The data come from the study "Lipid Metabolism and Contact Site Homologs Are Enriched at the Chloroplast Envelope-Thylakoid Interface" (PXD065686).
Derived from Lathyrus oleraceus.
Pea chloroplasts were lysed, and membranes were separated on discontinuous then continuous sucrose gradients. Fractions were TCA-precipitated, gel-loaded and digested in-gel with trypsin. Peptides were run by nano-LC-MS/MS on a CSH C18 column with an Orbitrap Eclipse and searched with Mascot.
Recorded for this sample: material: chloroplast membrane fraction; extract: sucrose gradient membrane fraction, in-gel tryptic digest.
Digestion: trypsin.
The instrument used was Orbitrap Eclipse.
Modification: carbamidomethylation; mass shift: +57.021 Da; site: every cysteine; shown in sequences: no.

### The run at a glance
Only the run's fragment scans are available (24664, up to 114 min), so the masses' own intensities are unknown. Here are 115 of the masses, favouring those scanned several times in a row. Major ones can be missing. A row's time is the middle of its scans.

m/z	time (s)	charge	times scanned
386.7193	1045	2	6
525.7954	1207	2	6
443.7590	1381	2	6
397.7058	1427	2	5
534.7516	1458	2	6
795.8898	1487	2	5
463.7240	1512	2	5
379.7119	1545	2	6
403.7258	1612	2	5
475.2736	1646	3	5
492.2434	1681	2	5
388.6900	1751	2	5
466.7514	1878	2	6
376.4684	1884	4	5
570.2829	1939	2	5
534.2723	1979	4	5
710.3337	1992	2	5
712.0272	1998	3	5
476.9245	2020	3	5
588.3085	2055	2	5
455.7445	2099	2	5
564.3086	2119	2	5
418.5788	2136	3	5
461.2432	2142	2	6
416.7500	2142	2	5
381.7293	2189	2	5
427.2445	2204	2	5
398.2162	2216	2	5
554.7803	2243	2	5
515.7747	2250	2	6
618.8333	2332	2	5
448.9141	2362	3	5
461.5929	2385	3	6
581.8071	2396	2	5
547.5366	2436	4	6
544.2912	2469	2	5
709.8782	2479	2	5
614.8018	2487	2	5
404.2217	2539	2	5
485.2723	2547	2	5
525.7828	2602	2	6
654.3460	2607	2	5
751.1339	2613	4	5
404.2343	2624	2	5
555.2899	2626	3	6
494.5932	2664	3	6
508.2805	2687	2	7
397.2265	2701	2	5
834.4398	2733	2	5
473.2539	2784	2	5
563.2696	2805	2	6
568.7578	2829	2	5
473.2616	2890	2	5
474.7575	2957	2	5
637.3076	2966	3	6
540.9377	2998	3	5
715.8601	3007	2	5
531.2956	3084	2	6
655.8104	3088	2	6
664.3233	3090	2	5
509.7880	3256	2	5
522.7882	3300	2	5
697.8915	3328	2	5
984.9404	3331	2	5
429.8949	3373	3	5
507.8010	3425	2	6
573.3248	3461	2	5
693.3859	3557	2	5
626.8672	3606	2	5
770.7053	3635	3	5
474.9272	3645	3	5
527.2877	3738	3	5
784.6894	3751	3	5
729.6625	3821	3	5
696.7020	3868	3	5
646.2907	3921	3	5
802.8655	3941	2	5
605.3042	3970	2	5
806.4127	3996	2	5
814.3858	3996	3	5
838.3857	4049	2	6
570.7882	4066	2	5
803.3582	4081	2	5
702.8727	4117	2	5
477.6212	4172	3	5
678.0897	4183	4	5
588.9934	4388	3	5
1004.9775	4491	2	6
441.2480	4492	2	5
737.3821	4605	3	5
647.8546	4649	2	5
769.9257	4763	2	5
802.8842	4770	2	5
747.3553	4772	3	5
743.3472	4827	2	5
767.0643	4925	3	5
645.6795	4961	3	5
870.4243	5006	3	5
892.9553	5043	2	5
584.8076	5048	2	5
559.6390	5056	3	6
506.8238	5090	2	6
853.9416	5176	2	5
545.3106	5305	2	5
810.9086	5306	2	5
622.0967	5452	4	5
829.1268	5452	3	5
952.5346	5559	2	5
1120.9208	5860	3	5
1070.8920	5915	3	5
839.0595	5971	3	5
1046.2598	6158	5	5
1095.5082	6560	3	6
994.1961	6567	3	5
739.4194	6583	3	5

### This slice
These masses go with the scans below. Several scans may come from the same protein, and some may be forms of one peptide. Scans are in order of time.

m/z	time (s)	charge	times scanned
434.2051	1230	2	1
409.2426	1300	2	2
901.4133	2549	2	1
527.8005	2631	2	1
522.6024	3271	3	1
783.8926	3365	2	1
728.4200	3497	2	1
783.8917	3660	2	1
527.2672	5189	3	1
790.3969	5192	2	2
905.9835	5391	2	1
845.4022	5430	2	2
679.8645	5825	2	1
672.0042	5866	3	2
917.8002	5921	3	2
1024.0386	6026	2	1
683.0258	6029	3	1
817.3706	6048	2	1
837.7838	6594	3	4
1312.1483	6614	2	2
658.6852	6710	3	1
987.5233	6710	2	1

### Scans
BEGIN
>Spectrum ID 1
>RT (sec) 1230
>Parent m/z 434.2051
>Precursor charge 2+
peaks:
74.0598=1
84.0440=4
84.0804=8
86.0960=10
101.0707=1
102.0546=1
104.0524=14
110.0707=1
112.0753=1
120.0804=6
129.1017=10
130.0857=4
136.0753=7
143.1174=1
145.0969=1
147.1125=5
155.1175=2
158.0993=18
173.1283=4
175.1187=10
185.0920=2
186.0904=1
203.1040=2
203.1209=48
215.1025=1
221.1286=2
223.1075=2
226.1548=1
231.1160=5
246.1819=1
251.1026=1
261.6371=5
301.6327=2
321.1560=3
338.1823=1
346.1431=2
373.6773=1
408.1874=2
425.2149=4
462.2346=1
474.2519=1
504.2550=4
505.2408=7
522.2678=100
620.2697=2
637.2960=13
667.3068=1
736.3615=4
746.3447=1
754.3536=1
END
Peak assignments:
- 175.1187: y1
- 338.1823: y2
- 425.2149: y3
- 522.2678: y4
- 261.6371: y4²⁺
- 637.2960: y5
- 736.3615: y6
- 231.1160: b2
- 346.1431: b3
- 321.1560: y2-NH3
- 408.1874: y3-NH3
- 504.2550: y4-H2O
- 505.2408: y4-NH3
- 620.2697: y5-NH3
- 203.1209: a2
- 185.0920: internal PS
- 215.1025: internal VD
- 223.1075: internal SY-CO
- 251.1026: internal SY
- 104.0524: immonium M
- 136.0753: immonium Y
What it could be:
1. MVDPSYR 99%

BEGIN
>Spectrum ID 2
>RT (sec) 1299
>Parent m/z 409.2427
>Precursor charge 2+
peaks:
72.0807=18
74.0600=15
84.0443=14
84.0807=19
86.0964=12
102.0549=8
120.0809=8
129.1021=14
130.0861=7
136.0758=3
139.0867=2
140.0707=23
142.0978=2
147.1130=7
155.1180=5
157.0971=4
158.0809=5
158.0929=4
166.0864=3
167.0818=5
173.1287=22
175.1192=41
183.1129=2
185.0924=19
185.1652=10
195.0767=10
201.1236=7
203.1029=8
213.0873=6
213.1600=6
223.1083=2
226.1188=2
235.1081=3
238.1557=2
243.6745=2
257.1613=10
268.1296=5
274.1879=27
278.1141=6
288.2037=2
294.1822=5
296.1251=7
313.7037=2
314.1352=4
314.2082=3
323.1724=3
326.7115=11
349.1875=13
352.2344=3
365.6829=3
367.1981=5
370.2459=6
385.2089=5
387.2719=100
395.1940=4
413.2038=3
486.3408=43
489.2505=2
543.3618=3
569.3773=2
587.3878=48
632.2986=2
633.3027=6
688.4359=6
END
Peak assignments:
- 175.1192: y1
- 274.1879: y2
- 387.2719: y3
- 486.3408: y4
- 243.6745: y4²⁺
- 587.3878: y5
- 688.4359: y6
- 158.0929: y1-NH3
- 257.1613: y2-NH3
- 370.2459: y3-NH3
- 569.3773: y5-H2O
- 213.0873: b2-H2O
- 314.1352: b3-H2O
- 413.2038: b4-H2O
- 102.0549: a1
- 203.1029: a2
- 173.1287: internal TV-CO
- 183.1129: internal TV-H2O
- 185.1652: internal VL-CO
- 201.1236: internal TV
- 213.1600: internal VL
- 314.2082: internal TVL
- 72.0807: immonium V
- 74.0600: immonium T
- 84.0443: immonium E-H2O
- 86.0964: immonium L/I
What it could be:
1. ETTVLVR 99%

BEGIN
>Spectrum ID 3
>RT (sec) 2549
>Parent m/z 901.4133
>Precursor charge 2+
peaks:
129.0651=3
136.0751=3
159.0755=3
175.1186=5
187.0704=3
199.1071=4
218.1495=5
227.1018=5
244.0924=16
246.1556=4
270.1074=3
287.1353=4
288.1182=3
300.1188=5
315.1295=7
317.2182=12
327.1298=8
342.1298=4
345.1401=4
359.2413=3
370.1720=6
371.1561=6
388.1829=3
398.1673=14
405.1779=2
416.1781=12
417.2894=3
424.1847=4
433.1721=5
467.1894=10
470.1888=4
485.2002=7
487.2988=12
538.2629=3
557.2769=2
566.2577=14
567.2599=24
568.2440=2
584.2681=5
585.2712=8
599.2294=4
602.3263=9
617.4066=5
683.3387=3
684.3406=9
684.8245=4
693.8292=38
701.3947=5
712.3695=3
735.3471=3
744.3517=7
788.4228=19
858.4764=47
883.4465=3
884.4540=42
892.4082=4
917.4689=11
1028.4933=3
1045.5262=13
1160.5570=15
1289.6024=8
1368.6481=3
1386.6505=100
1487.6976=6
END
Peak assignments:
- 175.1186: y1
- 246.1556: y2
- 359.2413: y3
- 487.2988: y4
- 602.3263: y5
- 701.3947: y6
- 788.4228: y7
- 917.4689: y8
- 1045.5262: y9
- 1160.5570: y10
- 1289.6024: y11
- 1386.6505: y12
- 693.8292: y12²⁺
- 1487.6976: y13
- 744.3517: y13²⁺
- 129.0651: b2
- 244.0924: b3
- 315.1295: b4
- 416.1781: b5
- 1028.4933: y9-NH3
- 1368.6481: y12-H2O
- 684.8245: y12-H2O²⁺
- 735.3471: y13-H2O²⁺
- 398.1673: b5-H2O
- 287.1353: a4
- 388.1829: a5
- 892.4082: precursor-H2O²⁺
- 159.0755: internal AD-CO
- 187.0704: internal AD
- 199.1071: internal TP
- 227.1018: internal PE
- 270.1074: internal DAT-H2O
- 288.1182: internal DAT
- 327.1298: internal QQ[+0.9840]S-H2O
- 342.1298: internal PED
- 345.1401: internal QQ[+0.9840]S
- 470.1888: internal PEDQ
- 599.2294: internal PEDQQ[+0.9840]
What it could be:
1. GADATPEDQQ[+0.9840]SVDQIAR 98%

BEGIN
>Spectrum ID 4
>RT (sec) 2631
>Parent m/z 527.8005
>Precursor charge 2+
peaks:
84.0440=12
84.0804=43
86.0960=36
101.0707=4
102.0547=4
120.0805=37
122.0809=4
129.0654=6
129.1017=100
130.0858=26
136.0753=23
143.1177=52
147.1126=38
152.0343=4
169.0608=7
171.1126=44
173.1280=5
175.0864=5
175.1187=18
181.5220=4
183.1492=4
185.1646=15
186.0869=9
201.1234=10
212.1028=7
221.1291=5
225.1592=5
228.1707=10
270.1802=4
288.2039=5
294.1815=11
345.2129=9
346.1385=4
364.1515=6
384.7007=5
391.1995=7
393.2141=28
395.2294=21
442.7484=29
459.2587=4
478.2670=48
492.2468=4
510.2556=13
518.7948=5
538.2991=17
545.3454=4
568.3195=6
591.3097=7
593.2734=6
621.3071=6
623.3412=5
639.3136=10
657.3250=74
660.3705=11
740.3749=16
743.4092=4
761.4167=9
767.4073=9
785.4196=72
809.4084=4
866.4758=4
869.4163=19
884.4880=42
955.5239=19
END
Peak assignments:
- 147.1126: y1
- 294.1815: y2
- 395.2294: y3
- 510.2556: y4
- 657.3250: y5
- 785.4196: y6
- 393.2141: y6²⁺
- 884.4880: y7
- 442.7484: y7²⁺
- 955.5239: y8
- 478.2670: y8²⁺
- 171.1126: b2
- 270.1802: b3
- 545.3454: b5
- 660.3705: b6
- 761.4167: b7
- 129.1017: y1-H2O
- 130.0858: y1-NH3
- 492.2468: y4-H2O
- 639.3136: y5-H2O
- 767.4073: y6-H2O
- 384.7007: y6-NH3²⁺
- 866.4758: y7-H2O
- 743.4092: b7-H2O
- 143.1177: a2
- 518.7948: precursor-H2O²⁺
- 228.1707: internal VK
- 346.1385: internal FDT-H2O
- 364.1515: internal FDT
- 391.1995: internal KFD
- 84.0804: immonium K-NH3
- 120.0805: immonium F
What it could be:
1. VAVKFDTFK 99%

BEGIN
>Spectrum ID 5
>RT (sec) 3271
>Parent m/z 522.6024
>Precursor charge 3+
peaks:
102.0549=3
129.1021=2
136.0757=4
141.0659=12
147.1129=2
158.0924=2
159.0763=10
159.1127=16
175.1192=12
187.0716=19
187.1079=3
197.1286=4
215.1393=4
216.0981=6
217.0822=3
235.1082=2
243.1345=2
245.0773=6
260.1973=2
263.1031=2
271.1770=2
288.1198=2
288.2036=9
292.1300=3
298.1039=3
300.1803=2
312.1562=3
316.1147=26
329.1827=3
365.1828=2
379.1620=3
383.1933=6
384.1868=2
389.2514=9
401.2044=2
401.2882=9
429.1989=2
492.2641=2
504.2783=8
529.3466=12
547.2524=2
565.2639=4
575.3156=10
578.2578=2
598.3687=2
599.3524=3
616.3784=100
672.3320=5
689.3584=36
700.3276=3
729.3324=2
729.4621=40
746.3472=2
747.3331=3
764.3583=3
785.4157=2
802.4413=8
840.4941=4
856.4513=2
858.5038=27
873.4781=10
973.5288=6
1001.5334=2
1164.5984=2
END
Peak assignments:
- 175.1192: y1
- 288.2036: y2
- 389.2514: y3
- 504.2783: y4
- 575.3156: y5
- 689.3584: y6
- 802.4413: y7
- 873.4781: y8
- 1001.5334: y9
- 1164.5984: y10
- 187.1079: b2
- 565.2639: b5
- 764.3583: b7
- 158.0924: y1-NH3
- 271.1770: y2-NH3
- 672.3320: y6-NH3
- 785.4157: y7-NH3
- 856.4513: y8-NH3
- 492.2641: y9-H2O²⁺
- 384.1868: b4-H2O
- 547.2524: b5-H2O
- 746.3472: b7-H2O
- 747.3331: b7-NH3
- 159.1127: a2
- 288.1198: internal ADT
- 379.1620: internal TNY
- 401.2044: internal ADTL
- 136.0757: immonium Y
What it could be:
1. SVTNYQAINADTLR 99%
Likely interfering peptide: ADEISQIIR [z=2] - b2 187.0716, b3 316.1147, y3 401.2882, b4 429.1989, y4 529.3466, y5 616.3784, y6 729.4621, y7 858.5038, y8 973.5288

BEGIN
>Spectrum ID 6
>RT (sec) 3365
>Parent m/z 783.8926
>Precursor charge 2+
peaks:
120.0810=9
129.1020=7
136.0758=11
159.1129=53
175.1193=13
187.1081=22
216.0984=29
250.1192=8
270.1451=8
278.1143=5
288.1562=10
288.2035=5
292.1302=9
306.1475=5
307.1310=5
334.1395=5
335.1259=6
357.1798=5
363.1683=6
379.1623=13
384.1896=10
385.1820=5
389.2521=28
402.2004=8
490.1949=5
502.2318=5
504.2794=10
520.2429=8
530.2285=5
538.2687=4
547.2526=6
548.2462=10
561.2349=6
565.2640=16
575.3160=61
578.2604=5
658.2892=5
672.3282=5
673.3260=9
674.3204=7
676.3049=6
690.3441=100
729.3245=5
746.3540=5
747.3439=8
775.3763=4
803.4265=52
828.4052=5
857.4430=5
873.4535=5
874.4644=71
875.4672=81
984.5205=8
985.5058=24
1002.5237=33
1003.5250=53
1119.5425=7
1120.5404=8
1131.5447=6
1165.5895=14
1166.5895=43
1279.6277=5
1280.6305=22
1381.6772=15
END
Relative to scan 5, this peptide measures about 0.99 Da heavier. Recurring here: that scan's b2, b5, y1, y2, y3, y4 and y5. Moved by the same mass: scan 5's y6 to 690.3441, y7 to 803.4265, y8 to 874.4644, y9 to 1002.5237, y10 to 1165.5895.
Peak assignments:
- 175.1193: y1
- 288.2035: y2
- 389.2521: y3
- 504.2794: y4
- 575.3160: y5
- 690.3441: y6
- 803.4265: y7
- 874.4644: y8
- 1002.5237: y9
- 1165.5895: y10
- 1279.6277: y11
- 187.1081: b2
- 288.1562: b3
- 402.2004: b4
- 565.2640: b5
- 672.3282: y6-H2O
- 857.4430: y8-NH3
- 984.5205: y9-H2O
- 985.5058: y9-NH3
- 270.1451: b3-H2O
- 384.1896: b4-H2O
- 547.2526: b5-H2O
- 746.3540: b7-H2O
- 159.1129: a2
- 775.3763: precursor-NH3²⁺
- 216.0984: internal TN
- 250.1192: internal NY-CO
- 278.1143: internal NY
- 292.1302: internal YQ
- 363.1683: internal YQA
- 379.1623: internal TNY
- 136.0758: immonium Y
What it could be:
1. SVTNYQAIN[+0.9840]ADTLR 99%

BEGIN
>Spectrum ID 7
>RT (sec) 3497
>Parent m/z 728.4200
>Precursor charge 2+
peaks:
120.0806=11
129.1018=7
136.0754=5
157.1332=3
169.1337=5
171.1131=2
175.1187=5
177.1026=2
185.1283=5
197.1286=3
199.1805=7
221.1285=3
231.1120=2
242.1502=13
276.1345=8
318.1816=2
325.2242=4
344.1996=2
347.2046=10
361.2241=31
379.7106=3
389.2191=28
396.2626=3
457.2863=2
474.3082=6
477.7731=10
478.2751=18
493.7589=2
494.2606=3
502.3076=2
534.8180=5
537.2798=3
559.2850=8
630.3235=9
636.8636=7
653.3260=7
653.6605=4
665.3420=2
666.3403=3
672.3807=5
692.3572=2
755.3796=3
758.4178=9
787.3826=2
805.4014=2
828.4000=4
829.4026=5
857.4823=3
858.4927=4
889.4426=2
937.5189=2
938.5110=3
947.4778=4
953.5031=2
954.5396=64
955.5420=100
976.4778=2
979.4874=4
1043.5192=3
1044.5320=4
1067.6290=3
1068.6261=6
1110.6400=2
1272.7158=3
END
Peak assignments:
- 175.1187: y1
- 347.2046: y3
- 559.2850: y5
- 630.3235: y6
- 758.4178: y7
- 379.7106: y7²⁺
- 857.4823: y8
- 954.5396: y9
- 477.7731: y9²⁺
- 1067.6290: y10
- 185.1283: b2
- 242.1502: b3
- 389.2191: b4
- 502.3076: b5
- 937.5189: y9-NH3
- 157.1332: a2
- 361.2241: a4
- 474.3082: a5
- 276.1345: internal AGF
- 318.1816: internal GFI
- 325.2242: internal PVK
- 396.2626: internal PVKA
- 120.0806: immonium F
What it could be:
1. IAGFIPVKAPDTAR 99%

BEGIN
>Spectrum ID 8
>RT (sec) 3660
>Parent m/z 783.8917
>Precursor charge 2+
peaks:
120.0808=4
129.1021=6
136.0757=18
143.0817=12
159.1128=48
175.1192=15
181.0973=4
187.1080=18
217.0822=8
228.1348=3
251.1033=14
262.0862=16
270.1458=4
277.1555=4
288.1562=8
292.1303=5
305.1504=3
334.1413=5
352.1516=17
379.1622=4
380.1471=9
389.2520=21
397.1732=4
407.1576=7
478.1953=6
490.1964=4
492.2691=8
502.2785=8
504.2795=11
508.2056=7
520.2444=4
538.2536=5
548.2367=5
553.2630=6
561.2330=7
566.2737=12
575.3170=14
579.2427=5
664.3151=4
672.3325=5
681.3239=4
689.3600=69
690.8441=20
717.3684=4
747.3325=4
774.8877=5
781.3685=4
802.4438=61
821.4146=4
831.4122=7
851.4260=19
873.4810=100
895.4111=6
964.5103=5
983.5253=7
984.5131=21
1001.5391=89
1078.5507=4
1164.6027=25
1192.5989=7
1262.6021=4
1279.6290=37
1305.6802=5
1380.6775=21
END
The same precursor as scan 6, but 5 min later. A modification may sit on another residue here, which would move the fragments between the two sites. Recurring here: that scan's b2, b3, y1, y3, y4, y5 and y11.
Peak assignments:
- 175.1192: y1
- 389.2520: y3
- 504.2795: y4
- 575.3170: y5
- 689.3600: y6
- 802.4438: y7
- 873.4810: y8
- 1001.5391: y9
- 1164.6027: y10
- 1279.6290: y11
- 1380.6775: y12
- 690.8441: y12²⁺
- 187.1080: b2
- 288.1562: b3
- 672.3325: y6-NH3
- 983.5253: y9-H2O
- 984.5131: y9-NH3
- 492.2691: y9-H2O²⁺
- 1262.6021: y11-NH3
- 270.1458: b3-H2O
- 548.2367: b5-H2O
- 747.3325: b7-H2O
- 159.1128: a2
- 774.8877: precursor-H2O²⁺
- 217.0822: internal TN[+0.9840]
- 228.1348: internal IN
- 292.1303: internal YQ
- 380.1471: internal TN[+0.9840]Y
- 407.1576: internal N[+0.9840]YQ
- 478.1953: internal N[+0.9840]YQA
- 508.2056: internal TN[+0.9840]YQ
- 136.0757: immonium Y
What it could be:
1. SVTN[+0.9840]YQAINADTLR 99%

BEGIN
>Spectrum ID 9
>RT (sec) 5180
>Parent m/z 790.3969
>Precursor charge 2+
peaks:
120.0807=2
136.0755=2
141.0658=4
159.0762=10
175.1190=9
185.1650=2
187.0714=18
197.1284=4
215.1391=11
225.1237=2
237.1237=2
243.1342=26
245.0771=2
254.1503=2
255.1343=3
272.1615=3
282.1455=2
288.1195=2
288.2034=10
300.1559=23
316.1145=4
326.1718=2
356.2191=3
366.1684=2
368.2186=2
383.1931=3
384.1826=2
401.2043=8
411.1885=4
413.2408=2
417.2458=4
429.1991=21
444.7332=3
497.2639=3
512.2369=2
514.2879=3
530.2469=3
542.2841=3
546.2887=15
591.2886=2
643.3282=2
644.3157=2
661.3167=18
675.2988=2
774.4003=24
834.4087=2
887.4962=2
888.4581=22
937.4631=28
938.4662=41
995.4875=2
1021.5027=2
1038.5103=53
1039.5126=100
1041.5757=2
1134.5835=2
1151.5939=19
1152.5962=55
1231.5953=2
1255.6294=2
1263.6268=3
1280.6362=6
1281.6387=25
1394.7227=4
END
Peak assignments:
- 175.1190: y1
- 288.2034: y2
- 417.2458: y3
- 546.2887: y4
- 661.3167: y5
- 774.4003: y6
- 937.4631: y7
- 1038.5103: y8
- 1151.5939: y9
- 1280.6362: y10
- 187.0714: b2
- 300.1559: b3
- 429.1991: b4
- 542.2841: b5
- 643.3282: b6
- 282.1455: b3-H2O
- 411.1885: b4-H2O
- 159.0762: a2
- 272.1615: a3
- 401.2043: a4
- 514.2879: a5
- 197.1284: internal IT-H2O
- 215.1391: internal IT
- 225.1237: internal EL-H2O
- 243.1342: internal EL
- 245.0771: internal DE
- 356.2191: internal LEI
- 136.0755: immonium Y
What it could be:
1. GELEITYLDEELR 99%

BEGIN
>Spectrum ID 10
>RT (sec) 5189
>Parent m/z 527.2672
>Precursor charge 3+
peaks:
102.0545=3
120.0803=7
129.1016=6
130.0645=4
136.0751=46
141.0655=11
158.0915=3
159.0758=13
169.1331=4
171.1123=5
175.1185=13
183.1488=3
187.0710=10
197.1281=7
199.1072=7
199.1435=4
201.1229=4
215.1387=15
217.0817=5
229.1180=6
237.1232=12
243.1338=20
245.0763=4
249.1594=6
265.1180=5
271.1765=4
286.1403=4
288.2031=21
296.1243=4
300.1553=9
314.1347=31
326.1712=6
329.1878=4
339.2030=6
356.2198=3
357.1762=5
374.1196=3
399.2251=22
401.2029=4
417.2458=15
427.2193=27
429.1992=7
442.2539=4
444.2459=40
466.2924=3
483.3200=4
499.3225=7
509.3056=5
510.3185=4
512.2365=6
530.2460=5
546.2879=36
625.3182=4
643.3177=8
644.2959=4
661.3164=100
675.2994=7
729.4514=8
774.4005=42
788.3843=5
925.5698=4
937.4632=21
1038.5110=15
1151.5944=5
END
The same neutral mass as scan 9, at another charge and at about the same time. The peaks in common include that scan's y2, y3, y4, y5, y6, y7, y8 and y9.
Peak assignments:
- 175.1185: y1
- 288.2031: y2
- 417.2458: y3
- 546.2879: y4
- 661.3164: y5
- 774.4005: y6
- 937.4632: y7
- 1038.5110: y8
- 1151.5944: y9
- 187.0710: b2
- 300.1553: b3
- 429.1992: b4
- 158.0915: y1-NH3
- 271.1765: y2-NH3
- 625.3182: b6-H2O
- 788.3843: b7-H2O
- 159.0758: a2
- 401.2029: a4
- 197.1281: internal IT-H2O
- 201.1229: internal LD-CO
- 215.1387: internal IT
- 217.0817: internal DE-CO
- 229.1180: internal LD
- 237.1232: internal TY-CO
- 243.1338: internal EL
- 245.0763: internal DE
- 265.1180: internal TY
- 356.2198: internal LEI
- 374.1196: internal DEE
- 102.0545: immonium E
- 136.0751: immonium Y
What it could be:
1. GELEITYLDEELR 99%

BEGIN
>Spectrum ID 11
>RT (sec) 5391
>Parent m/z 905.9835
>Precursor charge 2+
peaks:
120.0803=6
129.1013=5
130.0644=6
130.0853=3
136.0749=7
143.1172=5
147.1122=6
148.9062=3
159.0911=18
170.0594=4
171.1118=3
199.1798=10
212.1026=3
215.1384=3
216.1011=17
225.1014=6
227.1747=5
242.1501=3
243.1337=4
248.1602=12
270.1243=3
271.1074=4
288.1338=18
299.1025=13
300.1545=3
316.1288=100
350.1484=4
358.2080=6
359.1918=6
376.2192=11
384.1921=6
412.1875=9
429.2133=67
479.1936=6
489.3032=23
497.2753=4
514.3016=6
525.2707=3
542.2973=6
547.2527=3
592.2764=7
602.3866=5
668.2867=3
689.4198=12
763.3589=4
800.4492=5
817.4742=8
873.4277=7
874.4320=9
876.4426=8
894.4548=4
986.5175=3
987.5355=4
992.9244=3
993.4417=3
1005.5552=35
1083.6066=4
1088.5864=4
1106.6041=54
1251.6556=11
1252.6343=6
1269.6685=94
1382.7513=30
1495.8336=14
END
Peak assignments:
- 147.1122: y1
- 248.1602: y2
- 376.2192: y3
- 489.3032: y4
- 602.3866: y5
- 689.4198: y6
- 817.4742: y7
- 1005.5552: y9
- 1106.6041: y10
- 1269.6685: y11
- 1382.7513: y12
- 1495.8336: y13
- 316.1288: b2
- 429.2133: b3
- 542.2973: b4
- 129.1013: y1-H2O
- 130.0853: y1-NH3
- 358.2080: y3-H2O
- 359.1918: y3-NH3
- 800.4492: y7-NH3
- 1088.5864: y10-H2O
- 1251.6556: y11-H2O
- 1252.6343: y11-NH3
- 288.1338: a2
- 514.3016: a4
- 199.1798: internal LL-CO
- 215.1384: internal EL-CO
- 227.1747: internal LL
- 242.1501: internal LQ
- 243.1337: internal EL
- 136.0749: immonium Y
- 159.0911: immonium W
What it could be:
1. WELLYTTSQSILQTK 50%
2. WELIYTTSQSILQTK 50%
The I/L forms fit the peaks equally well.

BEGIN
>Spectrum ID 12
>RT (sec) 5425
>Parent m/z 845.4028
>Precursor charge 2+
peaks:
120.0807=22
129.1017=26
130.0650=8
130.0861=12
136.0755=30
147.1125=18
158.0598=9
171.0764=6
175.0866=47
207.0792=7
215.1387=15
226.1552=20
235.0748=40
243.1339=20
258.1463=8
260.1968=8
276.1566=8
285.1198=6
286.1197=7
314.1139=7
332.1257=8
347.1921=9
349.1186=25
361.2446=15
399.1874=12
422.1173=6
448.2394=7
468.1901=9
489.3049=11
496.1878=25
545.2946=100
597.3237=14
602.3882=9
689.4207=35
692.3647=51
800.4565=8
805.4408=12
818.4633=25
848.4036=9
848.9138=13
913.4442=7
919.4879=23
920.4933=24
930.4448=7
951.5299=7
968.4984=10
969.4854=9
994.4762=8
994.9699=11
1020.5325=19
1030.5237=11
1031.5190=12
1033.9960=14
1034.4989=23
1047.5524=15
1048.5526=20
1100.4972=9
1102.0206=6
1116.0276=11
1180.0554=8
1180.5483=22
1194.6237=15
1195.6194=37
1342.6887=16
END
Peak assignments:
- 147.1125: y1
- 276.1566: y2
- 347.1921: y3
- 448.2394: y4
- 545.2946: y5
- 692.3647: y6
- 805.4408: y7
- 919.4879: y8
- 1047.5524: y9
- 1194.6237: y10
- 235.0748: b2
- 349.1186: b3
- 496.1878: b4
- 129.1017: y1-H2O
- 130.0861: y1-NH3
- 258.1463: y2-H2O
- 1030.5237: y9-NH3
- 171.0764: b2-CH4SO
- 285.1198: b3-CH4SO
- 207.0792: a2
- 468.1901: a4
- 399.1874: internal PTAE
- 120.0807: immonium F
- 920.4933: y8+i
- 1031.5190: y9-NH3+i
What it could be:
1. M[+15.9949]SNFFQNIFPTAEK 99%

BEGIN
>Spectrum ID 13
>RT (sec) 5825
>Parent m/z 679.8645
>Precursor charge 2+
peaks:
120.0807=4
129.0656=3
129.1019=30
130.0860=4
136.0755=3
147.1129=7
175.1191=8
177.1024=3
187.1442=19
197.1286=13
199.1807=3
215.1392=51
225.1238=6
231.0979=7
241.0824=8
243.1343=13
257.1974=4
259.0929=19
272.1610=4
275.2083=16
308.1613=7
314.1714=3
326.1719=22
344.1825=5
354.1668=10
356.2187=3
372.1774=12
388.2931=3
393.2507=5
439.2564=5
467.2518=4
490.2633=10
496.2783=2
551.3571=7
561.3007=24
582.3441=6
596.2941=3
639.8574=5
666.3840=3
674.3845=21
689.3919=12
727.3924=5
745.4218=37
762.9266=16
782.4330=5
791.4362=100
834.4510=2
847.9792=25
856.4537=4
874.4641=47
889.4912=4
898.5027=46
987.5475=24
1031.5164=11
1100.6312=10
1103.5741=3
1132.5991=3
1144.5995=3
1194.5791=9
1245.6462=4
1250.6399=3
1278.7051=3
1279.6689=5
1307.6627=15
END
Peak assignments:
- 175.1191: y1
- 490.2633: y4
- 561.3007: y5
- 674.3845: y6
- 745.4218: y7
- 874.4641: y8
- 987.5475: y9
- 1100.6312: y10
- 259.0929: b2
- 372.1774: b3
- 856.4537: y8-H2O
- 241.0824: b2-H2O
- 354.1668: b3-H2O
- 467.2518: b4-H2O
- 596.2941: b5-H2O
- 231.0979: a2
- 344.1825: a3
- 272.1610: internal IAS
- 314.1714: internal LEA
- 356.2187: internal ELL
What it could be:
1. EELLEAIASLDR 99%
Likely interfering peptide: EITLGFVDLLRDDYIKK [z=3] - y1 147.1129, b2 243.1343, y2 275.2083, y3 388.2931, y4 551.3571, y5 666.3840, y10 1278.7051

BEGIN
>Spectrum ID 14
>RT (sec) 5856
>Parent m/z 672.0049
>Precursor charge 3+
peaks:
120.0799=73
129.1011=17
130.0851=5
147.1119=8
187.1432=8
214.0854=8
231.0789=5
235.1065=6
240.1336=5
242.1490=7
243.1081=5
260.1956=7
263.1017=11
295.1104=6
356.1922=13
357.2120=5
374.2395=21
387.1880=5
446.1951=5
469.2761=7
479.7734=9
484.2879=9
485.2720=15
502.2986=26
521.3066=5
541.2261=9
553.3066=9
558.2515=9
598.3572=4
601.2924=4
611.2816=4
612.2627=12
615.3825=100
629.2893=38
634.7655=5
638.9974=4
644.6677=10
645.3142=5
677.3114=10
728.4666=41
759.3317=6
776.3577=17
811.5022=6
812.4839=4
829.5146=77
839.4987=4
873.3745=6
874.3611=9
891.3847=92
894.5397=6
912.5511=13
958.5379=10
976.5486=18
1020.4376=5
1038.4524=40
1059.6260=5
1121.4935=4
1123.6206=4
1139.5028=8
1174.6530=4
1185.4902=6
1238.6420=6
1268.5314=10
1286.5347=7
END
Peak assignments:
- 147.1119: y1
- 260.1956: y2
- 374.2395: y3
- 502.2986: y4
- 615.3825: y5
- 728.4666: y6
- 829.5146: y7
- 976.5486: y8
- 1123.6206: y9
- 1238.6420: y10
- 387.1880: b3
- 558.2515: b5
- 629.2893: b6
- 776.3577: b7
- 891.3847: b8
- 446.1951: b8²⁺
- 1038.4524: b9
- 1185.4902: b10
- 1286.5347: b11
- 129.1011: y1-H2O
- 130.0851: y1-NH3
- 357.2120: y3-NH3
- 484.2879: y4-H2O
- 485.2720: y4-NH3
- 598.3572: y5-NH3
- 811.5022: y7-H2O
- 812.4839: y7-NH3
- 912.5511: y8-CH4SO
- 958.5379: y8-H2O
- 479.7734: y8-H2O²⁺
- 1059.6260: y9-CH4SO
- 553.3066: y9-H2O²⁺
- 1174.6530: y10-CH4SO
- 240.1336: b2-H2O
- 541.2261: b5-NH3
- 611.2816: b6-H2O
- 612.2627: b6-NH3
- 759.3317: b7-NH3
- 873.3745: b8-H2O
- 874.3611: b8-NH3
- 1020.4376: b9-H2O
- 1121.4935: b10-CH4SO
- 1268.5314: b11-H2O
- 634.7655: b11-H2O²⁺
- 601.2924: a6
- 235.1065: internal FD-CO
- 242.1490: internal LQ
- 243.1081: internal QN
- 263.1017: internal FD
- 295.1104: internal FM[+15.9949]
- 356.1922: internal LQN
- 469.2761: internal ILQN
- 120.0799: immonium F
What it could be:
1. KEEGNAFDFM[+15.9949]TILQNLK 99%

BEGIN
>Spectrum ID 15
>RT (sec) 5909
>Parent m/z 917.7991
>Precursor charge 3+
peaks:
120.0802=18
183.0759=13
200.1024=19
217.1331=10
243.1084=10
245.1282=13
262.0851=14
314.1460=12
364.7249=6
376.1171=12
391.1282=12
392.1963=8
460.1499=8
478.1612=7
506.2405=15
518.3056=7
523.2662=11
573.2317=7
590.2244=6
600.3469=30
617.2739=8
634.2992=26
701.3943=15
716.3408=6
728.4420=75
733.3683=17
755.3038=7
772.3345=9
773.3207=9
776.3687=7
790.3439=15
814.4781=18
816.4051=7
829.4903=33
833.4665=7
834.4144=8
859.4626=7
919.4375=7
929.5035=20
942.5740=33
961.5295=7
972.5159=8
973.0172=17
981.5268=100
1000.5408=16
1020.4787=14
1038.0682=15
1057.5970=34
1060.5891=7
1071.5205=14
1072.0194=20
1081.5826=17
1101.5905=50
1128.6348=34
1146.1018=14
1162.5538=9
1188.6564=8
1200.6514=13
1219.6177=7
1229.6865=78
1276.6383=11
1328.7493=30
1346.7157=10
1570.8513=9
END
Peak assignments:
- 518.3056: y4
- 728.4420: y6
- 364.7249: y6²⁺
- 829.4903: y7
- 942.5740: y8
- 1057.5970: y9
- 1128.6348: y10
- 1229.6865: y11
- 1328.7493: y12
- 1570.8513: y14
- 859.4626: y15²⁺
- 981.5268: y17²⁺
- 1038.0682: y18²⁺
- 1081.5826: y19²⁺
- 1146.1018: y20²⁺
- 1219.6177: y21²⁺
- 1276.6383: y22²⁺
- 200.1024: b2
- 314.1460: b3
- 590.2244: b5
- 790.3439: b7
- 972.5159: y17-H2O²⁺
- 973.0172: y17-NH3²⁺
- 183.0759: b2-NH3
- 772.3345: b7-H2O
- 773.3207: b7-NH3
- 217.1331: internal PF-CO
- 243.1084: internal QN
- 245.1282: internal PF
- 262.0851: internal NM[+15.9949]
- 391.1282: internal NM[+15.9949]E
- 392.1963: internal PFF
- 478.1612: internal NM[+15.9949]ES
- 506.2405: internal PFFN
- 634.2992: internal PFFNQ
- 733.3683: internal PFFNQV
- 120.0802: immonium F
What it could be:
1. AQNM[+15.9949]ESLPFFNQVTADLTPLNTRK 99%

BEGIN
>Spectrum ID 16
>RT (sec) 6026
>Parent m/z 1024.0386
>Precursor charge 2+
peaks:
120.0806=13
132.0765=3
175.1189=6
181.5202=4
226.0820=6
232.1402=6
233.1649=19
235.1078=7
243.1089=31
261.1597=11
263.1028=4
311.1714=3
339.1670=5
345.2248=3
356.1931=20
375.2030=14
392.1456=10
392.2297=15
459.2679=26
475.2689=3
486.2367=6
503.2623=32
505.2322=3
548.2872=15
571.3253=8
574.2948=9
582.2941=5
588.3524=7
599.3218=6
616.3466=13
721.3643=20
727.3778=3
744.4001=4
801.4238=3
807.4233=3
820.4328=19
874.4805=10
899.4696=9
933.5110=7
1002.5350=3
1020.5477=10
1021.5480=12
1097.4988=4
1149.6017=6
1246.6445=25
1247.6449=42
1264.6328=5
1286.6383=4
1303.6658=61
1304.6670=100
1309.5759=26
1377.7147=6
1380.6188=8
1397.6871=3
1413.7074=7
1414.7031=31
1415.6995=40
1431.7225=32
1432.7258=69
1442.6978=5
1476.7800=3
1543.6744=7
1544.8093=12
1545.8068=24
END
Peak assignments:
- 175.1189: y1
- 232.1402: y2
- 345.2248: y3
- 459.2679: y4
- 574.2948: y5
- 721.3643: y6
- 820.4328: y7
- 933.5110: y8
- 1020.5477: y9
- 1246.6445: y11
- 1303.6658: y12
- 1431.7225: y13
- 1544.8093: y14
- 261.1597: b2
- 375.2030: b3
- 503.2623: b4
- 616.3466: b5
- 744.4001: b6
- 801.4238: b7
- 1002.5350: y9-H2O
- 1286.6383: y12-NH3
- 1413.7074: y13-H2O
- 1414.7031: y13-NH3
- 486.2367: b4-NH3
- 599.3218: b5-NH3
- 727.3778: b6-NH3
- 233.1649: a2
- 475.2689: a4
- 588.3524: a5
- 235.1078: internal FD-CO
- 243.1089: internal NQ
- 263.1028: internal FD
- 356.1931: internal LNQ
- 120.0806: immonium F
- 1021.5480: y9+i
- 1415.6995: y13-NH3+i
What it could be:
1. FLNQIQGPESIVFDNLGR 99%

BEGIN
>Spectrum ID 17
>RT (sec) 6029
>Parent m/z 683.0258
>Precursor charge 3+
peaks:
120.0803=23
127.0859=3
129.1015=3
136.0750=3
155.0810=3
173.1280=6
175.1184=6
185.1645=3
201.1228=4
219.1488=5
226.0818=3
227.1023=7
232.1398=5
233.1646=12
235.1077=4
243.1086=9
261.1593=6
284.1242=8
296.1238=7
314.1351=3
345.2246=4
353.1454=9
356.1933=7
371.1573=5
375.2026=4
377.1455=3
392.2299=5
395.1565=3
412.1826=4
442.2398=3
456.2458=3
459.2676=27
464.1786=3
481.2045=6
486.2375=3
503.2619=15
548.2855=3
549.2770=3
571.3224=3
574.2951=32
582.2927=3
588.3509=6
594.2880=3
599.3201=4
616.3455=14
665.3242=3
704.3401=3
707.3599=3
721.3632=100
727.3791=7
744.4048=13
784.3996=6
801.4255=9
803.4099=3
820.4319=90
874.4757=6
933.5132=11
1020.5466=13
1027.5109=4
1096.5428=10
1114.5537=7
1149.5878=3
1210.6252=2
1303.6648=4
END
Same neutral mass as scan 16, at another charge and at about the same time. Shared peaks include that scan's y3, y4, y5, y6, y7, y8, y9 and y12.
Peak assignments:
- 175.1184: y1
- 232.1398: y2
- 345.2246: y3
- 459.2676: y4
- 574.2951: y5
- 721.3632: y6
- 820.4319: y7
- 933.5132: y8
- 1020.5466: y9
- 1149.5878: y10
- 1303.6648: y12
- 261.1593: b2
- 375.2026: b3
- 503.2619: b4
- 616.3455: b5
- 744.4048: b6
- 801.4255: b7
- 1114.5537: b10
- 442.2398: y4-NH3
- 704.3401: y6-NH3
- 803.4099: y7-NH3
- 707.3599: y13-H2O²⁺
- 486.2375: b4-NH3
- 599.3201: b5-NH3
- 727.3791: b6-NH3
- 784.3996: b7-NH3
- 1096.5428: b10-H2O
- 233.1646: a2
- 588.3509: a5
- 127.0859: internal GP-CO
- 155.0810: internal GP
- 173.1280: internal SI-CO
- 201.1228: internal SI
- 227.1023: internal PE
- 243.1086: internal NQ
- 284.1242: internal GPE
- 296.1238: internal PES-H2O
- 314.1351: internal PES
- 356.1933: internal LNQ
- 371.1573: internal GPES
- 377.1455: internal FDN
- 412.1826: internal QGPE
- 120.0803: immonium F
What it could be:
1. FLNQIQGPESIVFDNLGR 99%

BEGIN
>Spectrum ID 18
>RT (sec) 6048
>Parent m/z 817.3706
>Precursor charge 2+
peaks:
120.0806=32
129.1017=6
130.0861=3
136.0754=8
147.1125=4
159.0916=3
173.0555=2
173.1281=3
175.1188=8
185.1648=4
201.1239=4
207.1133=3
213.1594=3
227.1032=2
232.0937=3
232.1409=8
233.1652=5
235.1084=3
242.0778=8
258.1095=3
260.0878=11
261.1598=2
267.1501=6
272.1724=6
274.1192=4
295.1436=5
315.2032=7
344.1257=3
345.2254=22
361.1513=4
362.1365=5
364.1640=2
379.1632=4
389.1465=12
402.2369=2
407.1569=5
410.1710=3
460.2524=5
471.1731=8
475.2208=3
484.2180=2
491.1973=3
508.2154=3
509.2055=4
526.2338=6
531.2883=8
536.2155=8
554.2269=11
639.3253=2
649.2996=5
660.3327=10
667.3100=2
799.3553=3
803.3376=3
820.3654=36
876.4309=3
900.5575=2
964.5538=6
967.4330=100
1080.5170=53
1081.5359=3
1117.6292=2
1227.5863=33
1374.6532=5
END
Peak assignments:
- 175.1188: y1
- 232.1409: y2
- 345.2254: y3
- 460.2524: y4
- 531.2883: y5
- 660.3327: y6
- 820.3654: y7
- 967.4330: y8
- 484.2180: y8²⁺
- 1080.5170: y9
- 1227.5863: y10
- 1374.6532: y11
- 173.0555: b2
- 260.0878: b3
- 407.1569: b4
- 554.2269: b5
- 667.3100: b6
- 803.3376: y7-NH3
- 242.0778: b3-H2O
- 389.1465: b4-H2O
- 536.2155: b5-H2O
- 649.2996: b6-H2O
- 232.0937: a3
- 379.1632: a4
- 526.2338: a5
- 207.1133: internal SF-CO
- 233.1652: internal FI-CO
- 235.1084: internal SF
- 261.1598: internal FI
- 267.1501: internal FF-CO
- 295.1436: internal FF
- 120.0806: immonium F
What it could be:
1. DGSFFIFCEADIGR 99%

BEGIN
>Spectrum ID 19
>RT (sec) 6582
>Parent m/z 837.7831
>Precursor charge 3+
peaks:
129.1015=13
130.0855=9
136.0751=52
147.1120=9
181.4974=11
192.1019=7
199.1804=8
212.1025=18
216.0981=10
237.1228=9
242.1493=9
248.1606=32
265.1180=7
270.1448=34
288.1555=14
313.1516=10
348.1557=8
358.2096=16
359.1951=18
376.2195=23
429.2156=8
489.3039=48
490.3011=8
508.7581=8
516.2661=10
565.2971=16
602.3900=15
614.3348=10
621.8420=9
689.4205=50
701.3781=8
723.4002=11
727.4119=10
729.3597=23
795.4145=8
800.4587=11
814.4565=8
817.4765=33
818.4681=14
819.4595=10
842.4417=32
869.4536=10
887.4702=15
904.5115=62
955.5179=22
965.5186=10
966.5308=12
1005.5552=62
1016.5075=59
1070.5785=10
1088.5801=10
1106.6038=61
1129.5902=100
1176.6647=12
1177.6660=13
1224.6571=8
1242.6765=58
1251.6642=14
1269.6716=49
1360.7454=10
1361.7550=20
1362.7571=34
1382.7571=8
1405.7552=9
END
Peak assignments:
- 147.1120: y1
- 248.1606: y2
- 376.2195: y3
- 489.3039: y4
- 602.3900: y5
- 689.4205: y6
- 817.4765: y7
- 904.5115: y8
- 1005.5552: y9
- 1106.6038: y10
- 1269.6716: y11
- 1382.7571: y12
- 288.1555: b3
- 516.2661: b5
- 701.3781: b7
- 887.4702: b8
- 1016.5075: b9
- 508.7581: b9²⁺
- 1129.5902: b10
- 565.2971: b10²⁺
- 1242.6765: b11
- 621.8420: b11²⁺
- 129.1015: y1-H2O
- 130.0855: y1-NH3
- 358.2096: y3-H2O
- 359.1951: y3-NH3
- 800.4587: y7-NH3
- 1251.6642: y11-H2O
- 270.1448: b3-H2O
- 869.4536: b8-H2O
- 1224.6571: b11-H2O
- 795.4145: b14-H2O²⁺
- 216.0981: internal SQ
- 237.1228: internal YT-CO
- 242.1493: internal LQ
- 265.1180: internal YT
- 429.2156: internal WEL
- 136.0751: immonium Y
What it could be:
1. SSLLDGKWELIYTTSQSILQTK 99%

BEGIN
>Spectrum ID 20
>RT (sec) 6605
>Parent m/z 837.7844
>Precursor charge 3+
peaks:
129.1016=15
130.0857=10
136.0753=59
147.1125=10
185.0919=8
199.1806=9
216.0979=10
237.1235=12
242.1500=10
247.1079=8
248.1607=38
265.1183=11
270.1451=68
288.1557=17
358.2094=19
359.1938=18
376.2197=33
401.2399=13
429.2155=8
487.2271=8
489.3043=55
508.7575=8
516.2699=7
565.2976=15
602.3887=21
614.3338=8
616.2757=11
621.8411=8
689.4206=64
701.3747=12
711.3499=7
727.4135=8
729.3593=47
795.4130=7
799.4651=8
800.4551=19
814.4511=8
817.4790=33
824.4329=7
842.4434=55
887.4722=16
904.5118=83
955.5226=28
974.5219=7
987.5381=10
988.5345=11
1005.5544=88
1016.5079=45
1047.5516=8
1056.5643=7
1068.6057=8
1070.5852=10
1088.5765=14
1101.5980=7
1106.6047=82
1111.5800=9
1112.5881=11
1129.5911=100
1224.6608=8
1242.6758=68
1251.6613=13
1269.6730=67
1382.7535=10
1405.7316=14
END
The same precursor as scan 19 and at about the same time. Recurring here: that scan's y5, y6, y7, y8, y9, y10, y11 and y12.
Peak assignments:
- 147.1125: y1
- 248.1607: y2
- 376.2197: y3
- 489.3043: y4
- 602.3887: y5
- 689.4206: y6
- 817.4790: y7
- 904.5118: y8
- 1005.5544: y9
- 1106.6047: y10
- 1269.6730: y11
- 1382.7535: y12
- 1112.5881: y19²⁺
- 288.1557: b3
- 401.2399: b4
- 516.2699: b5
- 1016.5079: b9
- 508.7575: b9²⁺
- 1129.5911: b10
- 565.2976: b10²⁺
- 1242.6758: b11
- 621.8411: b11²⁺
- 1405.7316: b12
- 129.1016: y1-H2O
- 130.0857: y1-NH3
- 358.2094: y3-H2O
- 359.1938: y3-NH3
- 799.4651: y7-H2O
- 800.4551: y7-NH3
- 988.5345: y9-NH3
- 1251.6613: y11-H2O
- 1047.5516: y18-NH3²⁺
- 270.1451: b3-H2O
- 1111.5800: b10-H2O
- 1224.6608: b11-H2O
- 795.4130: b14-H2O²⁺
- 1101.5980: a10
- 216.0979: internal SQ
- 237.1235: internal YT-CO
- 242.1500: internal LQ
- 247.1079: internal YT-H2O
- 265.1183: internal YT
- 429.2155: internal WEL
- 487.2271: internal DGKW
- 136.0753: immonium Y
What it could be:
1. SSLLDGKWELIYTTSQSILQTK 99%

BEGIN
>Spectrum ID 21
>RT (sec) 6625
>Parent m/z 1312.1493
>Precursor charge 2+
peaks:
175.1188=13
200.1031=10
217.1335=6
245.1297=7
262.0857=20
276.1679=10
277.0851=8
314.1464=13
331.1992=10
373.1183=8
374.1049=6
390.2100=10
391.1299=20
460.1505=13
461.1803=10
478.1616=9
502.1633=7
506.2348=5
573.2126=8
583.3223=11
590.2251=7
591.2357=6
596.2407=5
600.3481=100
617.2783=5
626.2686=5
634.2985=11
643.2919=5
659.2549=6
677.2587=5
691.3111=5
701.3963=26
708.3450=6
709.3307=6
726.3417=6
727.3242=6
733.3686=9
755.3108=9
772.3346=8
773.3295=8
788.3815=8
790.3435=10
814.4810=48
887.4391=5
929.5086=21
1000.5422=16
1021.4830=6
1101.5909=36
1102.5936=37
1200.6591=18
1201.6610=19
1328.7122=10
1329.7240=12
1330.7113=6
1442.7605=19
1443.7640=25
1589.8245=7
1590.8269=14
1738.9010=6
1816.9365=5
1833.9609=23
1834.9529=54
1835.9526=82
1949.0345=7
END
Relative to scan 15, the neutral mass is about 128.09 Da lighter. Shared peaks include that scan's b2, b3, b5 and b7. Shifted by that mass: that scan's y4 to 390.2100 (y3 here), y6 to 600.3481 (y5 here), y7 to 701.3963 (y6 here), y8 to 814.4810 (y7 here), y9 to 929.5086 (y8 here).
Peak assignments:
- 175.1188: y1
- 276.1679: y2
- 390.2100: y3
- 600.3481: y5
- 701.3963: y6
- 814.4810: y7
- 929.5086: y8
- 1000.5422: y9
- 1101.5909: y10
- 1200.6591: y11
- 1328.7122: y12
- 1442.7605: y13
- 1589.8245: y14
- 1833.9609: y16
- 200.1031: b2
- 314.1464: b3
- 461.1803: b4
- 590.2251: b5
- 677.2587: b6
- 790.3435: b7
- 583.3223: y5-NH3
- 1816.9365: y16-NH3
- 659.2549: b6-H2O
- 726.3417: b7-CH4SO
- 772.3346: b7-H2O
- 217.1335: internal PF-CO
- 245.1297: internal PF
- 262.0857: internal NM[+15.9949]
- 277.0851: internal M[+15.9949]E
- 373.1183: internal NM[+15.9949]E-H2O
- 391.1299: internal NM[+15.9949]E
- 478.1616: internal NM[+15.9949]ES
- 634.2985: internal PFFNQ
- 733.3686: internal PFFNQV
- 1102.5936: y10+i
- 1201.6610: y11+i
- 1329.7240: y12+i
- 1443.7640: y13+i
- 1590.8269: y14+i
What it could be:
1. AQNM[+15.9949]ESLPFFNQVTADLTPLNTR 99%

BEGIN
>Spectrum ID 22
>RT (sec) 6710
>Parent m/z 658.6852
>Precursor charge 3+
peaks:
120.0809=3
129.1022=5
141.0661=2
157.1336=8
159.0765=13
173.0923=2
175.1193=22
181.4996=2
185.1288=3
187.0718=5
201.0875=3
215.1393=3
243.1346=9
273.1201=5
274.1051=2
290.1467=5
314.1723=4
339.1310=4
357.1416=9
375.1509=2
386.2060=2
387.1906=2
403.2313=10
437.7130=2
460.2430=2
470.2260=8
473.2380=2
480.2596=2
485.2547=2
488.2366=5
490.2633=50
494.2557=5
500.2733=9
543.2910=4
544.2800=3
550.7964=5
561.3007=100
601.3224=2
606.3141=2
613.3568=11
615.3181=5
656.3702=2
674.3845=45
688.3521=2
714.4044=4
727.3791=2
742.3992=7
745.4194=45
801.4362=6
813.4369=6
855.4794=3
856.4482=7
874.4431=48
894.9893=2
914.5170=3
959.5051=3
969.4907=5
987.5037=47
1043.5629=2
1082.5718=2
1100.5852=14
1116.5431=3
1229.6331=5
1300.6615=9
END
Compared with scan 13, this peptide measures about 615.32 Da heavier. The peaks in common include that scan's y1, y4, y5, y6 and y7. Moved by the same mass: that scan's b3 to 987.5037 (b9 here).
Peak assignments:
- 175.1193: y1
- 290.1467: y2
- 403.2313: y3
- 490.2633: y4
- 561.3007: y5
- 674.3845: y6
- 745.4194: y7
- 187.0718: b2
- 274.1051: b3
- 375.1509: b4
- 488.2366: b5
- 437.7130: b8²⁺
- 987.5037: b9
- 494.2557: b9²⁺
- 1100.5852: b10
- 550.7964: b10²⁺
- 1229.6331: b11
- 615.3181: b11²⁺
- 1300.6615: b12
- 273.1201: y2-NH3
- 386.2060: y3-NH3
- 473.2380: y4-NH3
- 543.2910: y5-H2O
- 656.3702: y6-H2O
- 856.4482: y8-H2O
- 357.1416: b4-H2O
- 470.2260: b5-H2O
- 969.4907: b9-H2O
- 485.2547: b9-H2O²⁺
- 1082.5718: b10-H2O
- 606.3141: b11-H2O²⁺
- 159.0765: a2
- 460.2430: a5
- 959.5051: a9
- 157.1336: internal AI-CO
- 173.0923: internal EA-CO
- 185.1288: internal AI
- 201.0875: internal EA
- 215.1393: internal TI
- 243.1346: internal EL
- 314.1723: internal LEA
- 387.1906: internal KEE
- 500.2733: internal IKEE
What it could be:
1. DASTIKEELLEAIASLDR 99%

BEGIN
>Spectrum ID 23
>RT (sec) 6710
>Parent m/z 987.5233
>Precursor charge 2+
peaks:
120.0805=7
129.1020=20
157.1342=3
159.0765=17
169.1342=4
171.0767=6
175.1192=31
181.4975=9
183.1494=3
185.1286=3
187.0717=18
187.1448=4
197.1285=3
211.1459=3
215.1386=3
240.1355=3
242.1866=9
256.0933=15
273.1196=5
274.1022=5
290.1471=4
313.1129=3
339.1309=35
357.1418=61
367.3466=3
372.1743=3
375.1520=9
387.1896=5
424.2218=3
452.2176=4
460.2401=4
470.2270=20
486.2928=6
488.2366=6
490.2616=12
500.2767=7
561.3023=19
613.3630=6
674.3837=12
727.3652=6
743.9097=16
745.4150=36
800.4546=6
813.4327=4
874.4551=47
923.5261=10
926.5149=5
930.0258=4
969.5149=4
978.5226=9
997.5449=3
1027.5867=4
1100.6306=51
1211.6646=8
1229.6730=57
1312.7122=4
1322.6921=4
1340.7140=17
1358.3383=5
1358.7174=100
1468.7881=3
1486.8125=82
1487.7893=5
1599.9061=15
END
The same neutral mass as scan 22, in a different charge state and at about the same time. Shared peaks include that scan's b4, b5, y1, y2, y4, y5, y6 and y7.
Peak assignments:
- 175.1192: y1
- 290.1471: y2
- 490.2616: y4
- 561.3023: y5
- 674.3837: y6
- 745.4150: y7
- 874.4551: y8
- 1100.6306: y10
- 1229.6730: y11
- 1358.7174: y12
- 1486.8125: y13
- 743.9097: y13²⁺
- 1599.9061: y14
- 800.4546: y14²⁺
- 187.0717: b2
- 274.1022: b3
- 375.1520: b4
- 488.2366: b5
- 273.1196: y2-NH3
- 1211.6646: y11-H2O
- 1340.7140: y12-H2O
- 1468.7881: y13-H2O
- 256.0933: b3-H2O
- 357.1418: b4-H2O
- 470.2270: b5-H2O
- 727.3652: b7-H2O
- 159.0765: a2
- 460.2401: a5
- 978.5226: precursor-H2O²⁺
- 157.1342: internal AI-CO
- 185.1286: internal AI
- 187.1448: internal TI-CO
- 197.1285: internal TI-H2O
- 215.1386: internal TI
- 242.1866: internal IK
- 372.1743: internal EEL
- 387.1896: internal KEE
What it could be:
1. DASTIKEELLEAIASLDR 99%

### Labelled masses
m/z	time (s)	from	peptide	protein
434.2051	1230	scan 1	MVDPSYR	Plastid-lipid-associated protein 4 (A0A9D5BRU4)
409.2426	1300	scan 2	ETTVLVR	Cohesin loading factor Ssl3 (A0A9D4VWW2)
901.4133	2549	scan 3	GADATPEDQQ[+0.9840]SVDQIAR	Plastid-lipid-associated protein 4 (A0A9D5BRU4)
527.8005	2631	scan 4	VAVKFDTFK	Plastid-lipid-associated protein 4 (A0A9D5BRU4)
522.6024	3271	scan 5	SVTNYQAINADTLR	Plastid-lipid-associated protein 4 (A0A9D5BRU4)
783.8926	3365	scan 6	SVTNYQAIN[+0.9840]ADTLR	Plastid-lipid-associated protein 4 (A0A9D5BRU4)
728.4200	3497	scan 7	IAGFIPVKAPDTAR	Plastid-lipid-associated protein 4 (A0A9D5BRU4)
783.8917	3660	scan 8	SVTN[+0.9840]YQAINADTLR	Plastid-lipid-associated protein 4 (A0A9D5BRU4)
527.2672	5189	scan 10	GELEITYLDEELR	Plastid-lipid-associated protein 4 (A0A9D5BRU4)
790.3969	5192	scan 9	GELEITYLDEELR	Plastid-lipid-associated protein 4 (A0A9D5BRU4)
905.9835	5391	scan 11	WELLYTTSQSILQTK (I or L uncertain)	Plastid-lipid-associated protein 4 (A0A9D5BRU4)
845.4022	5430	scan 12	M[+15.9949]SNFFQNIFPTAEK	Uncharacterized protein (A0A9D4ZVQ1)
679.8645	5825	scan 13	EELLEAIASLDR	Plastid-lipid-associated protein 4 (A0A9D5BRU4)
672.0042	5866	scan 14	KEEGNAFDFM[+15.9949]TILQNLK	Uncharacterized protein (A0A9D4ZVQ1)
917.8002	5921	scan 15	AQNM[+15.9949]ESLPFFNQVTADLTPLNTRK	Plastid-lipid-associated protein 4 (A0A9D5BRU4)
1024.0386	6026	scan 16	FLNQIQGPESIVFDNLGR	Cohesin loading factor Ssl3 (A0A9D4VWW2)
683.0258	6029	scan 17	FLNQIQGPESIVFDNLGR	Cohesin loading factor Ssl3 (A0A9D4VWW2)
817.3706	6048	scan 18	DGSFFIFCEADIGR	Cohesin loading factor Ssl3 (A0A9D4VWW2)
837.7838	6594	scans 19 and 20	SSLLDGKWELIYTTSQSILQTK	Plastid-lipid-associated protein 4 (A0A9D5BRU4)
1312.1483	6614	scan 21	AQNM[+15.9949]ESLPFFNQVTADLTPLNTR	Plastid-lipid-associated protein 4 (A0A9D5BRU4)
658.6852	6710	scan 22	DASTIKEELLEAIASLDR	Plastid-lipid-associated protein 4 (A0A9D5BRU4)
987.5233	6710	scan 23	DASTIKEELLEAIASLDR	Plastid-lipid-associated protein 4 (A0A9D5BRU4)

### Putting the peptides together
- Scans 1, 3, 4, 5, 6, 7, 8, 9, 10, 11, 13, 15, 19, 20, 21, 22 and 23: 12 peptides of Plastid-lipid-associated protein 4 (KIW84_015819, A0A9D5BRU4). These scans cover residues 73-107, 121-142, 149-222 and 236-242 of its 245 residues.
- Scans 2, 16, 17 and 18: 3 peptides of Cohesin loading factor Ssl3 (KIW84_075504, A0A9D4VWW2). These scans cover residues 64-81, 230-236 and 249-262 of its 398 residues.
- Scans 12 and 14: 2 peptides of Uncharacterized protein (KIW84_073526, A0A9D4ZVQ1). These scans cover residues 228-244 and 254-267 of its 306 residues.